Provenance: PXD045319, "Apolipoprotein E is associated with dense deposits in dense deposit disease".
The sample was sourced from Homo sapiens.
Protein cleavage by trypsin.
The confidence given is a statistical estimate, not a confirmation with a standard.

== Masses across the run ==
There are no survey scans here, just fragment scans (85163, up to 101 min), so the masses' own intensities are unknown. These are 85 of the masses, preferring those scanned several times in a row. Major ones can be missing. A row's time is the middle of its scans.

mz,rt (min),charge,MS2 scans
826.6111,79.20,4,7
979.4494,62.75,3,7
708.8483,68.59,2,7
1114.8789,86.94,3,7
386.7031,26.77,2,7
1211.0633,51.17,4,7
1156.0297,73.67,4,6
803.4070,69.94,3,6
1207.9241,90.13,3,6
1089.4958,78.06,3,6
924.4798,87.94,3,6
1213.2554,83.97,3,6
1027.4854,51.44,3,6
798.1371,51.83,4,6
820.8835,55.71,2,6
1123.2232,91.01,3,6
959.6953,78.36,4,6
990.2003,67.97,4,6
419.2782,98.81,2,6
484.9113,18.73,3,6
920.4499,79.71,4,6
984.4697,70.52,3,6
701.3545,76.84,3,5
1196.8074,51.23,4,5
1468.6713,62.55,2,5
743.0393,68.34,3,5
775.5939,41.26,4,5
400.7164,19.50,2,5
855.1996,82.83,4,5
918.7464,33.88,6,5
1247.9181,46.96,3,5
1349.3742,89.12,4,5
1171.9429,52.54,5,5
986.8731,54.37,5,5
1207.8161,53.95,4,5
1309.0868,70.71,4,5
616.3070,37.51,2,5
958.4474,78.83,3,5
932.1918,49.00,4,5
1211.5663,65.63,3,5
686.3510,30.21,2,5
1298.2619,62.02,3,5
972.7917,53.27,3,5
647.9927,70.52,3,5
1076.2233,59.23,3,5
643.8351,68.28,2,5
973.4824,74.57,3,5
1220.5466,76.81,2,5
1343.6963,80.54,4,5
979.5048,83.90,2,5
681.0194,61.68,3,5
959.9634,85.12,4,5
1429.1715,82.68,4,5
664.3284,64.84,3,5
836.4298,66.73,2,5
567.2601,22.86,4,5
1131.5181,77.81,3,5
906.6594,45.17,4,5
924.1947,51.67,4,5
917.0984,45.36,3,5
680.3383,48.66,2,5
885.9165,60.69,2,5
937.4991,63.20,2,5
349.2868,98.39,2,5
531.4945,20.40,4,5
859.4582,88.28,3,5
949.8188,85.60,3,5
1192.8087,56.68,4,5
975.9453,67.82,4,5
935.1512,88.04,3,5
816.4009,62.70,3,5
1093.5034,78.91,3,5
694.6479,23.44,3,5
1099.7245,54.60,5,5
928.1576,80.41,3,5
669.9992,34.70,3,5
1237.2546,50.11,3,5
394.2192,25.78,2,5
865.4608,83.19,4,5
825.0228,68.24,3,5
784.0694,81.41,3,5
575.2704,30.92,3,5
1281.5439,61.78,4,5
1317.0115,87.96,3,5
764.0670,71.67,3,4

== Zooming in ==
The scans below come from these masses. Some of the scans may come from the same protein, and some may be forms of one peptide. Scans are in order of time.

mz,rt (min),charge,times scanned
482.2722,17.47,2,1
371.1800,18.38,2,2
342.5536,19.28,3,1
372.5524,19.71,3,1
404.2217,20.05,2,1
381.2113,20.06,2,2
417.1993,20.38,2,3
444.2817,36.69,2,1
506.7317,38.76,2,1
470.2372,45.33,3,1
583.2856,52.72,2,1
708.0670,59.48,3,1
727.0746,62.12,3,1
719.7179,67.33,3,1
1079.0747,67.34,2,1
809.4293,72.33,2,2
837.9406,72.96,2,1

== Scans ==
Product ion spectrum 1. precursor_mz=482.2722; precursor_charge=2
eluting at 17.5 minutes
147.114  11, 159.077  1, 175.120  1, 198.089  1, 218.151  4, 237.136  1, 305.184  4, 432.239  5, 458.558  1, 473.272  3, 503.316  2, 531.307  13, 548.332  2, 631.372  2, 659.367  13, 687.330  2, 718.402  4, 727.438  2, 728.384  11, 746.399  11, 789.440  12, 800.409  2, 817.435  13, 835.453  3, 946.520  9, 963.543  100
Assigned peaks: [(147.114, "y1"), (218.151, "y2"), (305.184, "y3"), (432.239, "b3"), (531.307, "b4"), (659.367, "b5"), (746.399, "b6"), (817.435, "b7"), (728.384, "b6-H2O"), (800.409, "b7-NH3"), (503.316, "a4"), (631.372, "a5"), (718.402, "a6"), (789.440, "a7"), (473.272, "precursor-H2O 2+"), (963.543, "precursor"), (159.077, "int SA")]
Candidates:
1) RQFVQSAK - confident

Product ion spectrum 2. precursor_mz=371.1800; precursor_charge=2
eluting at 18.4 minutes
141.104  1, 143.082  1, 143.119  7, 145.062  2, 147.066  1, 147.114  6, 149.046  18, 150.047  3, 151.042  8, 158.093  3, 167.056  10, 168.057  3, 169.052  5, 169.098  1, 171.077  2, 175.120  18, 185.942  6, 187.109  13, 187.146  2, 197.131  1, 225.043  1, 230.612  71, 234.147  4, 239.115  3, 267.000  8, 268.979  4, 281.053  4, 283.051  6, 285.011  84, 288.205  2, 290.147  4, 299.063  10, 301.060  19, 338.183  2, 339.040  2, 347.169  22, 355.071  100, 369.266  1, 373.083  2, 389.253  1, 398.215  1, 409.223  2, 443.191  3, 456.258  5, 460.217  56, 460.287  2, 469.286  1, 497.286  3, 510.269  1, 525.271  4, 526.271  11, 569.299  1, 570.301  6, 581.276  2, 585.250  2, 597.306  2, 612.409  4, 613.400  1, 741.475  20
Assigned peaks: [(175.120, "y1"), (409.223, "y3"), (510.269, "y4"), (597.306, "y5"), (145.062, "b2"), (158.093, "y1-NH3"), (290.147, "y5-H2O 2+")]
Candidates:
1) SGSTFSR - probable

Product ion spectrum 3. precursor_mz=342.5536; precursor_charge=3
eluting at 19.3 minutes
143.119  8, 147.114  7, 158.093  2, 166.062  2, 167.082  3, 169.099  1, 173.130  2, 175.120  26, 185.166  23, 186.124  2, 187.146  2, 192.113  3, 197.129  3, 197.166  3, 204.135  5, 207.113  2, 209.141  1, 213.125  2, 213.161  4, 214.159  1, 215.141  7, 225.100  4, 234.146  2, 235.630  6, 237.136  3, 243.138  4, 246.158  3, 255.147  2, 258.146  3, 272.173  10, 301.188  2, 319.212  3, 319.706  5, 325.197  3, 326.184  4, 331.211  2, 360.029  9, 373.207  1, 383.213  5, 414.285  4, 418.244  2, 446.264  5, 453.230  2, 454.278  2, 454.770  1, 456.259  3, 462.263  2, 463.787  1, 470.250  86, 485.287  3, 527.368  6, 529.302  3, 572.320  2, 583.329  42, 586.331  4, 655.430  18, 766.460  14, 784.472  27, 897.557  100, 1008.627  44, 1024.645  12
Assigned peaks: [(175.120, "y1"), (272.173, "y2"), (414.285, "y3"), (527.368, "y4"), (655.430, "y5"), (784.472, "y6"), (897.557, "y7"), (158.093, "y1-NH3"), (255.147, "y2-NH3"), (319.706, "y5-NH3 2+"), (766.460, "y6-H2O")]
Candidates:
1) KLEQLK[+14.0157]PR - probable

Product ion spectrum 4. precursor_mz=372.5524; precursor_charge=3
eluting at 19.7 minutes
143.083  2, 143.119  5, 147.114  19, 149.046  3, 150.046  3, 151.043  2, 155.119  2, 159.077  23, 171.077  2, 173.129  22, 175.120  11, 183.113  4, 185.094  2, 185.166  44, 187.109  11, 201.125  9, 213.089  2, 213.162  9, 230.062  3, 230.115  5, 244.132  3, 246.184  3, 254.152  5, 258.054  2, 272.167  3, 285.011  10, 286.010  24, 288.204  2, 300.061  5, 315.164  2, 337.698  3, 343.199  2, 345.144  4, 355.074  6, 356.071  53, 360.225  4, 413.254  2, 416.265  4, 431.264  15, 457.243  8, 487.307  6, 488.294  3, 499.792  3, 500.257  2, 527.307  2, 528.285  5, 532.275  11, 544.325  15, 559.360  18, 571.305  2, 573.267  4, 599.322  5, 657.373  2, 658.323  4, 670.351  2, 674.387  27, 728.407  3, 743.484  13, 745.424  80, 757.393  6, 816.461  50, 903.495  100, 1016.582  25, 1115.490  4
Assigned peaks: nothing assigned
Candidates: unidentified

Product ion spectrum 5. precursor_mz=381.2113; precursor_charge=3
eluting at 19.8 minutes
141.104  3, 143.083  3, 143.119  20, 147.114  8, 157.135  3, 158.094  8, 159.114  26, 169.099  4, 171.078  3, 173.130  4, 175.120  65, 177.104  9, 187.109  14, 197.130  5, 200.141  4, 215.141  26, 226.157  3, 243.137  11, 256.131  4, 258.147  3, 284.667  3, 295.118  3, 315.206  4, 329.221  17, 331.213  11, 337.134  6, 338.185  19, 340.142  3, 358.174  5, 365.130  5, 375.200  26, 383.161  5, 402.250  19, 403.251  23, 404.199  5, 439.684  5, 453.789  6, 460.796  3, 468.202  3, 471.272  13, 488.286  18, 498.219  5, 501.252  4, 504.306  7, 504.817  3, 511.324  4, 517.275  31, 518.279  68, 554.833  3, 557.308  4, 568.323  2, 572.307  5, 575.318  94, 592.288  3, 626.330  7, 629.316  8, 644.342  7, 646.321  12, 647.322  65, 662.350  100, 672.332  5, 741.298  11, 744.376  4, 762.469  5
Assigned peaks: nothing assigned
Candidates: unidentified

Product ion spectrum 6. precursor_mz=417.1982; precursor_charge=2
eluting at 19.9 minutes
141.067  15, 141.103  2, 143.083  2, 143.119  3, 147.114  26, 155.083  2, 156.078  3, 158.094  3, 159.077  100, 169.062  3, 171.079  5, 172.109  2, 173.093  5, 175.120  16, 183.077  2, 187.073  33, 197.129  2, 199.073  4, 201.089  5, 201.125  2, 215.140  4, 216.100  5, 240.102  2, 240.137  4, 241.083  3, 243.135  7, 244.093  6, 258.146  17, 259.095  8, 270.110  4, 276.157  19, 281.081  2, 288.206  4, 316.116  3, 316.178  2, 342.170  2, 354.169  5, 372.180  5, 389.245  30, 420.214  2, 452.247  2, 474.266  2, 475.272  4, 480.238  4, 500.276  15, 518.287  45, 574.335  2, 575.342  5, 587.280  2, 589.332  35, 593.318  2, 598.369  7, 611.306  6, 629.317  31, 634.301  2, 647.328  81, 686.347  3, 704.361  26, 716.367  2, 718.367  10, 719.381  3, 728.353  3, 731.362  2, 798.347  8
Assigned peaks: [(147.114, "y1"), (276.157, "y2"), (389.245, "y3"), (518.287, "y4"), (647.328, "y5"), (718.367, "y6"), (187.073, "b2"), (316.116, "b3"), (258.146, "y2-H2O"), (500.276, "y4-H2O"), (629.317, "y5-H2O"), (169.062, "b2-H2O"), (159.077, "a2"), (173.093, "int AE-CO"), (183.077, "int AE-H2O"), (201.089, "int AE"), (215.140, "int EL-CO"), (241.083, "int EE-H2O"), (243.135, "int EL"), (259.095, "int EE"), (354.169, "int EEL-H2O"), (372.180, "int EEL")]
Candidates:
1) DAEELEK - confident

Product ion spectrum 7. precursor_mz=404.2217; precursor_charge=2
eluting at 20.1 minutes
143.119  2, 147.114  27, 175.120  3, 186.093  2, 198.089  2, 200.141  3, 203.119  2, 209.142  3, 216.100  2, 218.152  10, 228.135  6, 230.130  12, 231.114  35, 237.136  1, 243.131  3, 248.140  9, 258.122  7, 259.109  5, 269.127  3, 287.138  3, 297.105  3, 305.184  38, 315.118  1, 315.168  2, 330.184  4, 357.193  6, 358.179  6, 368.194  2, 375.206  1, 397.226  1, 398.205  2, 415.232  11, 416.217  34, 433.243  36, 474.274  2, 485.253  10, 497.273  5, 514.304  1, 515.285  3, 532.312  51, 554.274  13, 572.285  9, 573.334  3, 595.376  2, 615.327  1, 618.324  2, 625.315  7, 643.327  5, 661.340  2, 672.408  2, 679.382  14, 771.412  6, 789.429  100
Against scan 1, the neutral mass is about 156.10 Da lighter. Shared peaks include scan 1's y1, y2 and y3. Moved by the same mass: scan 1's b4 to 375.206 (b3 here), b7 to 661.340 (b6 here).
Assigned peaks: [(147.114, "y1"), (218.152, "y2"), (305.184, "y3"), (433.243, "y4"), (532.312, "y5"), (679.382, "y6"), (375.206, "b3"), (661.340, "b6"), (200.141, "y2-H2O"), (415.232, "y4-H2O"), (416.217, "y4-NH3"), (514.304, "y5-H2O"), (515.285, "y5-NH3"), (259.109, "b2-NH3"), (357.193, "b3-H2O"), (358.179, "b3-NH3"), (485.253, "b4-H2O"), (572.285, "b5-H2O"), (643.327, "b6-H2O"), (248.140, "a2"), (198.089, "int QS-H2O"), (216.100, "int QS"), (228.135, "int VQ"), (269.127, "int QSA-H2O"), (287.138, "int QSA"), (315.168, "int VQS")]
Candidates:
1) QFVQSAK - confident

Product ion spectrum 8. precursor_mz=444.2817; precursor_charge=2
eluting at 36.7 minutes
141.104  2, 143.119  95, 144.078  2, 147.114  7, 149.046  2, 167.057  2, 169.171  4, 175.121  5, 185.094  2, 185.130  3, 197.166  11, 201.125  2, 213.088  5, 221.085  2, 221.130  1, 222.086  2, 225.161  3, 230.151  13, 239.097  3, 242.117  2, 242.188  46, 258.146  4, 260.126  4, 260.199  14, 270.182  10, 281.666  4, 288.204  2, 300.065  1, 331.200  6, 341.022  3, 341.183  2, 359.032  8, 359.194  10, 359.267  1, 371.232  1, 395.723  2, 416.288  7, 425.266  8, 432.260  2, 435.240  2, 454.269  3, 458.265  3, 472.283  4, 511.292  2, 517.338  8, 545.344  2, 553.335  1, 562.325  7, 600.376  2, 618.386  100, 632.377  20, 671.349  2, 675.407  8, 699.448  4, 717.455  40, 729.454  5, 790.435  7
Assigned peaks: [(147.114, "y1"), (260.199, "y2"), (359.267, "y3"), (416.288, "y4"), (517.338, "y5"), (618.386, "y6"), (717.455, "y7"), (270.182, "b2"), (371.232, "b3"), (472.283, "b4"), (600.376, "y6-H2O"), (699.448, "y7-H2O"), (454.269, "b4-H2O"), (511.292, "b5-H2O"), (143.119, "a1"), (242.188, "a2"), (201.125, "int VT"), (242.117, "int TTG-H2O"), (258.146, "int TGV"), (260.126, "int TTG"), (359.194, "int VTTG")]
Candidates:
1) [+57.0215]-LVTTGVLK - probable

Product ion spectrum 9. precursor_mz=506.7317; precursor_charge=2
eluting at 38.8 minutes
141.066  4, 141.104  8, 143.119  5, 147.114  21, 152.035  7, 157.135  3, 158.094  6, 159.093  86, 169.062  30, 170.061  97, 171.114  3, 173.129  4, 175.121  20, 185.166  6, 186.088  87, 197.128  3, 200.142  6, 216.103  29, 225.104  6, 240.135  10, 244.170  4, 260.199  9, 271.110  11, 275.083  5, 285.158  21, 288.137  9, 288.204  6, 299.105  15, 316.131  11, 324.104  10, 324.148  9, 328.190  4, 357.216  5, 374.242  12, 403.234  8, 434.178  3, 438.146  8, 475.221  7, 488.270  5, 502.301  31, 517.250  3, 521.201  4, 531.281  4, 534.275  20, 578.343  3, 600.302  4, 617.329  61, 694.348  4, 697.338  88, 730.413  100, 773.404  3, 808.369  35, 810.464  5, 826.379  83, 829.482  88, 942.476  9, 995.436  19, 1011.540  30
Assigned peaks: [(147.114, "y1"), (260.199, "y2"), (374.242, "y3"), (534.275, "y4"), (697.338, "y5"), (826.379, "y6"), (316.131, "b2"), (357.216, "y3-NH3"), (517.250, "y4-NH3"), (808.369, "y6-H2O"), (288.137, "a2"), (438.146, "int YC[+57.0215]N"), (159.093, "imm. W")]
Candidates:
1) WEYC[+57.0215]NLK - confident

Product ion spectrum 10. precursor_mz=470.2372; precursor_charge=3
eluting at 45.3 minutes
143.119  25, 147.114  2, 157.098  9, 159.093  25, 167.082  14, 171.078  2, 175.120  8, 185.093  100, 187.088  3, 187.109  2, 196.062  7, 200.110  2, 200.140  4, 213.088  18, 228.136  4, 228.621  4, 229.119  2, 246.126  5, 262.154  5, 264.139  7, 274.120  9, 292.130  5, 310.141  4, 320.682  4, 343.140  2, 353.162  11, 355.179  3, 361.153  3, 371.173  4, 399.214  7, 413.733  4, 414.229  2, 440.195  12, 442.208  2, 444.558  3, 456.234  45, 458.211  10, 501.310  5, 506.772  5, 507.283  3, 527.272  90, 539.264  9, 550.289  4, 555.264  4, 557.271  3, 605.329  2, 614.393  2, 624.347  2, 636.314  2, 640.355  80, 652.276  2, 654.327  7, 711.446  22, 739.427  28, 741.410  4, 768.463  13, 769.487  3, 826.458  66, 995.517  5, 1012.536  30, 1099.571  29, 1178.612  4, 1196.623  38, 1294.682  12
Assigned peaks: [(175.120, "y1"), (262.154, "y2"), (399.214, "y3"), (200.110, "y3 2+"), (456.234, "y4"), (228.621, "y4 2+"), (527.272, "y5"), (264.139, "y5 2+"), (640.355, "y6"), (320.682, "y6 2+"), (739.427, "y7"), (826.458, "y8"), (413.733, "y8 2+"), (1012.536, "y9"), (506.772, "y9 2+"), (1099.571, "y10"), (550.289, "y10 2+"), (1196.623, "y11"), (213.088, "b2"), (310.141, "b3"), (995.517, "y9-NH3"), (1178.612, "y11-H2O"), (292.130, "b3-H2O"), (652.276, "b6-H2O"), (185.093, "a2"), (187.109, "int SV"), (246.126, "int SW-CO"), (274.120, "int SW"), (343.140, "int SWS-H2O"), (353.162, "int PSW-H2O"), (361.153, "int SWS"), (371.173, "int PSW"), (654.327, "int PPSWSV"), (159.093, "imm. W")]
Candidates:
1) DPPSWSVLAGHSR - confident

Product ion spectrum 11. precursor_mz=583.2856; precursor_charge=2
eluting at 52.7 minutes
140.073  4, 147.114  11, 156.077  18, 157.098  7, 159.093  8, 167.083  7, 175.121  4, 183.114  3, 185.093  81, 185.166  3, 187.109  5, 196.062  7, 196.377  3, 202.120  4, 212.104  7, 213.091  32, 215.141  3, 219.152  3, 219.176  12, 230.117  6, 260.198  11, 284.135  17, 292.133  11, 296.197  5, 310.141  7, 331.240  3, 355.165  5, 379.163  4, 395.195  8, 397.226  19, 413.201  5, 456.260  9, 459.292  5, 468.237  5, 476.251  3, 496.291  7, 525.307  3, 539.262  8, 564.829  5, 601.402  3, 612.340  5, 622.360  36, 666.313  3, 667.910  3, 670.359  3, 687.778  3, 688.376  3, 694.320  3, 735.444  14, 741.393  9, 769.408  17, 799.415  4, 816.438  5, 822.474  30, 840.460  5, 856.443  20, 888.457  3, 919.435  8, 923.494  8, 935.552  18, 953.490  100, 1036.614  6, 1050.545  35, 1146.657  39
Compared with scan 10, this peptide measures about 243.13 Da lighter. Recurring here: scan 10's b2 and b3. Shifted by that mass: scan 10's y3 to 156.077 (y1 here), y5 to 284.135 (y3 here), y6 to 397.226 (y4 here), y7 to 496.291 (y5 here), y9 to 769.408 (y7 here).
Assigned peaks: [(156.077, "y1"), (284.135, "y3"), (397.226, "y4"), (496.291, "y5"), (769.408, "y7"), (856.443, "y8"), (1050.545, "y10"), (213.091, "b2"), (310.141, "b3"), (953.490, "b9"), (468.237, "y9-H2O 2+"), (292.133, "b3-H2O"), (379.163, "b4-H2O"), (185.093, "a2"), (187.109, "int SV"), (670.359, "int PSWSVL"), (159.093, "imm. W")]
Candidates:
1) DPPSWSVLAGH - confident

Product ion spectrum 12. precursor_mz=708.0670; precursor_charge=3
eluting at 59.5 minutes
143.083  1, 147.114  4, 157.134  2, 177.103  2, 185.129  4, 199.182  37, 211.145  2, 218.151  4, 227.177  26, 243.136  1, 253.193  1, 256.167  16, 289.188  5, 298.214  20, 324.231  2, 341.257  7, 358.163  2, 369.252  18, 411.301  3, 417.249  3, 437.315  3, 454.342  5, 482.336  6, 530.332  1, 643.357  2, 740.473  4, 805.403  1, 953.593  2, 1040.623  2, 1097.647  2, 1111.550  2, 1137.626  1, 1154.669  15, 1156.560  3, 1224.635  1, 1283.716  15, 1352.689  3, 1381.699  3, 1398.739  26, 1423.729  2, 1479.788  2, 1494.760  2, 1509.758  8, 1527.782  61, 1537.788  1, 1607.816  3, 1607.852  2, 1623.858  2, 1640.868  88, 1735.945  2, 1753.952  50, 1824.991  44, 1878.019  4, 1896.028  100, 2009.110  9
Assigned peaks: [(147.114, "y1"), (218.151, "y2"), (289.188, "y3"), (417.249, "y4"), (530.332, "y5"), (740.473, "y7"), (953.593, "y9"), (1040.623, "y10"), (1097.647, "y11"), (1154.669, "y12"), (1283.716, "y13"), (1398.739, "y14"), (1527.782, "y15"), (1640.868, "y16"), (1753.952, "y17"), (1824.991, "y18"), (1896.028, "y19"), (2009.110, "y20"), (227.177, "b2"), (298.214, "b3"), (369.252, "b4"), (482.336, "b5"), (1479.788, "b15"), (1735.945, "y17-H2O"), (1878.019, "y19-H2O"), (199.182, "a2"), (341.257, "a4"), (454.342, "a5"), (143.083, "int AA"), (157.134, "int LA-CO"), (185.129, "int LA"), (211.145, "int PL"), (243.136, "int LE"), (256.167, "int LAA"), (324.231, "int PLL"), (358.163, "int LED")]
Candidates:
1) LLAALLEDEGGSGRPLLQAAK - confident

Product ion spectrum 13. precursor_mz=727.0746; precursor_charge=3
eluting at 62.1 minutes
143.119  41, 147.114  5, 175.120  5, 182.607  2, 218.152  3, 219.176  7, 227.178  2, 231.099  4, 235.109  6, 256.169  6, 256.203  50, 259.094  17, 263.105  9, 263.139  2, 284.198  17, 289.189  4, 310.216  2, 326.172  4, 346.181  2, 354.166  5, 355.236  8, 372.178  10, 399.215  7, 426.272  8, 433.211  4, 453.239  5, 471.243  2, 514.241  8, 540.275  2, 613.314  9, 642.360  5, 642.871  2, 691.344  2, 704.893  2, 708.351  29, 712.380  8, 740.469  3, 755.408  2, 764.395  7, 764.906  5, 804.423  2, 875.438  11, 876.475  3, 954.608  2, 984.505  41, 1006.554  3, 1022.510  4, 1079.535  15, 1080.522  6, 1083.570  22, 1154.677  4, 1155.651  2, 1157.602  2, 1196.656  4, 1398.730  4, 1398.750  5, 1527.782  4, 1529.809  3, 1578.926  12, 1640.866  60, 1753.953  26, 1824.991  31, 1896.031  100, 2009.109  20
Against scan 12, the neutral mass is about 57.02 Da heavier. Recurring here: scan 12's y12, y14, y15, y16, y17, y18, y19 and y20. Moved by the same mass: scan 12's b2 to 284.198, b3 to 355.236, b4 to 426.272.
Assigned peaks: [(147.114, "y1"), (218.152, "y2"), (289.189, "y3"), (740.469, "y7"), (1154.677, "y12"), (642.360, "y13 2+"), (1398.730, "y14"), (1527.782, "y15"), (764.395, "y15 2+"), (1640.866, "y16"), (1753.953, "y17"), (1824.991, "y18"), (1896.031, "y19"), (2009.109, "y20"), (284.198, "b2"), (355.236, "b3"), (426.272, "b4"), (143.119, "a1"), (256.203, "a2"), (227.178, "int LL"), (256.169, "int LAA")]
Candidates:
1) [+57.0215]-LLAALLEDEGGSGRPLLQAAK - likely

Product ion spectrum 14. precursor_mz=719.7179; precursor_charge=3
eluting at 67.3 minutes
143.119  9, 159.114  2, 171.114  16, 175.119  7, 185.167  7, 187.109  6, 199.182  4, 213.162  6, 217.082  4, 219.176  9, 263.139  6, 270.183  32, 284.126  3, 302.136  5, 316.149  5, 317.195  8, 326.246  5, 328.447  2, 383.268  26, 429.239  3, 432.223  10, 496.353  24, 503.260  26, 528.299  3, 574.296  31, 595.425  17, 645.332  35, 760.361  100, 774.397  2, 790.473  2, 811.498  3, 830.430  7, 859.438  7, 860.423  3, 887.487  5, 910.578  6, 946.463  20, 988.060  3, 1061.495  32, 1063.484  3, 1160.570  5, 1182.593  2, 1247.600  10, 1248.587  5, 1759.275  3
Assigned peaks: [(175.119, "y1"), (317.195, "y3"), (432.223, "y4"), (503.260, "y5"), (574.296, "y6"), (645.332, "y7"), (760.361, "y8"), (859.438, "y9"), (946.463, "y10"), (1061.495, "y11"), (1160.570, "y12"), (1247.600, "y13"), (171.114, "b2"), (270.183, "b3"), (383.268, "b4"), (496.353, "b5"), (595.425, "b6"), (811.498, "b8"), (910.578, "b9"), (143.119, "a2"), (159.114, "int VS-CO"), (185.167, "int VI-CO"), (187.109, "int VS"), (213.162, "int VI"), (217.082, "int TD"), (284.126, "int DVS-H2O"), (302.136, "int DVS"), (326.246, "int VIL"), (429.239, "int LVTD")]
Candidates:
1) AVVILVTDVSVDSVDAAADAAR - confident

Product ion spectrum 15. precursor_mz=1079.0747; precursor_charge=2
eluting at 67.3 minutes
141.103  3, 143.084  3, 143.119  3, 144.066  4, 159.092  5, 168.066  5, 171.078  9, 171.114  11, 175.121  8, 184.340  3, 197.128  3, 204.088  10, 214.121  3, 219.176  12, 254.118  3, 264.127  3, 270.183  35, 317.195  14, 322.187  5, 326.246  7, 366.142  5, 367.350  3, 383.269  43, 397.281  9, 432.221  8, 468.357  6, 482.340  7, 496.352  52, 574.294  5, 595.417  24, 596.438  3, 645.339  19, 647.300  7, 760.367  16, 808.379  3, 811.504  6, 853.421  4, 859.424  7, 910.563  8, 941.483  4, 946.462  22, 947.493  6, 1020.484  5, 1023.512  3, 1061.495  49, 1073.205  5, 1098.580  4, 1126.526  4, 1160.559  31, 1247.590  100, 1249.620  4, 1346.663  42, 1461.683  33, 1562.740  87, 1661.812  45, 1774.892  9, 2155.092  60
The same neutral mass as scan 14, at another charge and at about the same time. Recurring here: scan 14's y6, y7, y8, y9, y10, y11, y12 and y13.
Assigned peaks: [(175.121, "y1"), (317.195, "y3"), (432.221, "y4"), (574.294, "y6"), (645.339, "y7"), (760.367, "y8"), (859.424, "y9"), (946.462, "y10"), (1061.495, "y11"), (1160.559, "y12"), (1247.590, "y13"), (1346.663, "y14"), (1461.683, "y15"), (1562.740, "y16"), (1661.812, "y17"), (1774.892, "y18"), (171.114, "b2"), (270.183, "b3"), (383.269, "b4"), (496.352, "b5"), (595.417, "b6"), (811.504, "b8"), (910.563, "b9"), (143.119, "a2"), (468.357, "a5"), (143.084, "int AA"), (214.121, "int AAA"), (326.246, "int VIL")]
Candidates:
1) AVVILVTDVSVDSVDAAADAAR - confident

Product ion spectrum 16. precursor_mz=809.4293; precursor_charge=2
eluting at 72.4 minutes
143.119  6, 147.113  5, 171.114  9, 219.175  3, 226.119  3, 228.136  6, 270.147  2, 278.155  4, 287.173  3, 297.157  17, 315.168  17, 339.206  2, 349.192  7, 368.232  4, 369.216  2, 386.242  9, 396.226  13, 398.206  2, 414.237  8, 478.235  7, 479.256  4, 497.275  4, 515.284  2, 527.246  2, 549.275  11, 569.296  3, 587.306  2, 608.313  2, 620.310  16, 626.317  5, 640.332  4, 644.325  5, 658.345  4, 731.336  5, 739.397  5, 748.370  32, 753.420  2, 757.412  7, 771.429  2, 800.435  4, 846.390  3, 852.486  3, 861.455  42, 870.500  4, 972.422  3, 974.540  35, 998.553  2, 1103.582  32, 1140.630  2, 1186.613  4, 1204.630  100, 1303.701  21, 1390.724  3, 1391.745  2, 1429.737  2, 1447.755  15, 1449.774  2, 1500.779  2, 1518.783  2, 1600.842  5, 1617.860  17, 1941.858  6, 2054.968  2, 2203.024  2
Assigned peaks: [(147.113, "y1"), (278.155, "y2"), (349.192, "y3"), (478.235, "y4"), (549.275, "y5"), (620.310, "y6"), (748.370, "y7"), (861.455, "y8"), (974.540, "y9"), (1103.582, "y10"), (1204.630, "y11"), (1303.701, "y12"), (1390.724, "y13"), (1447.755, "y14"), (1518.783, "y15"), (171.114, "b2"), (228.136, "b3"), (315.168, "b4"), (414.237, "b5"), (515.284, "b6"), (644.325, "b7"), (757.412, "b8"), (870.500, "b9"), (998.553, "b10"), (1140.630, "b12"), (731.336, "y7-NH3"), (479.256, "y9-NH3 2+"), (1186.613, "y11-H2O"), (1429.737, "y14-H2O"), (1500.779, "y15-H2O"), (297.157, "b4-H2O"), (396.226, "b5-H2O"), (497.275, "b6-H2O"), (626.317, "b7-H2O"), (739.397, "b8-H2O"), (852.486, "b9-H2O"), (143.119, "a2"), (287.173, "a4"), (386.242, "a5"), (800.435, "precursor-H2O 2+"), (1617.860, "precursor")]
Candidates:
1) VAGSVTELIQAAEAMK - confident

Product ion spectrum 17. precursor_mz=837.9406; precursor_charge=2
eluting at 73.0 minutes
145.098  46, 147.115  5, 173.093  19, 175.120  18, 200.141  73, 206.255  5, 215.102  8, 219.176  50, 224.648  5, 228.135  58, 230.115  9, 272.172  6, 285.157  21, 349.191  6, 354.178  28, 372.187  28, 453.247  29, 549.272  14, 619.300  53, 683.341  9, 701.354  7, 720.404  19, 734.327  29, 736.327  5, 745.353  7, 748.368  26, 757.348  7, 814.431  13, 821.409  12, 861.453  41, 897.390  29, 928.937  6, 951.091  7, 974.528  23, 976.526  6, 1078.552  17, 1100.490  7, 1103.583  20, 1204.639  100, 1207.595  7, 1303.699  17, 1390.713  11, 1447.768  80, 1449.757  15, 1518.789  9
Relative to scan 16, the neutral mass is about 57.02 Da heavier. Shared peaks include that scan's y8, y9, y10, y11, y12, y13, y14 and y15. Shifted by that mass: that scan's b2 to 228.135, b3 to 285.157, b4 to 372.187, b7 to 701.354, b8 to 814.431.
Assigned peaks: [(147.115, "y1"), (349.191, "y3"), (549.272, "y5"), (748.368, "y7"), (861.453, "y8"), (974.528, "y9"), (1103.583, "y10"), (1204.639, "y11"), (1303.699, "y12"), (1390.713, "y13"), (1447.768, "y14"), (1518.789, "y15"), (228.135, "b2"), (285.157, "b3"), (372.187, "b4"), (701.354, "b7"), (814.431, "b8"), (354.178, "b4-H2O"), (453.247, "b5-H2O"), (683.341, "b7-H2O"), (200.141, "a2")]
Candidates:
1) [+57.0215]-VAGSVTELIQAAEAMK - likely

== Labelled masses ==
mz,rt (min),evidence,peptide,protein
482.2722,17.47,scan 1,RQFVQSAK,TLN1
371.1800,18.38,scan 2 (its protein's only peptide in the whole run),SGSTFSR,NPHS1 (rests on one peptide)
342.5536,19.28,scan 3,KLEQLK[+14.0157]PR,TLN1 (or a close relative)
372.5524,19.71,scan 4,not assigned,-
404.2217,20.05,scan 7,QFVQSAK,TLN1
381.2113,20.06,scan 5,not assigned,-
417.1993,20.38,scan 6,DAEELEK,SPTAN1
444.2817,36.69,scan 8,[+57.0215]-LVTTGVLK,H1-0
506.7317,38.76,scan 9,WEYC[+57.0215]NLK,PLG
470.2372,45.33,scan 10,DPPSWSVLAGHSR,TLN1
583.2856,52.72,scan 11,DPPSWSVLAGH,TLN1
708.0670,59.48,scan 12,LLAALLEDEGGSGRPLLQAAK,TLN1
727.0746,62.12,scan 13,[+57.0215]-LLAALLEDEGGSGRPLLQAAK (uncertain),"TLN1, if the peptide is right"
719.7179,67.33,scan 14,AVVILVTDVSVDSVDAAADAAR,VWF
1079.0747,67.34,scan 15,AVVILVTDVSVDSVDAAADAAR,VWF
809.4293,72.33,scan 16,VAGSVTELIQAAEAMK,TLN1
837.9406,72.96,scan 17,[+57.0215]-VAGSVTELIQAAEAMK (uncertain),"TLN1, if the peptide is right"

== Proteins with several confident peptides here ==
- Scans 1, 3, 7, 10, 11, 12 and 16: 7 peptides of Talin-1 (TLN1, Q9Y490). These scans cover residues 593-613, 1523-1530, 1626-1638, 2276-2291 and 2322-2329 of its 2541 residues. 1 of the peptides could also come from a close relative. Scans 13 and 17 may belong here too.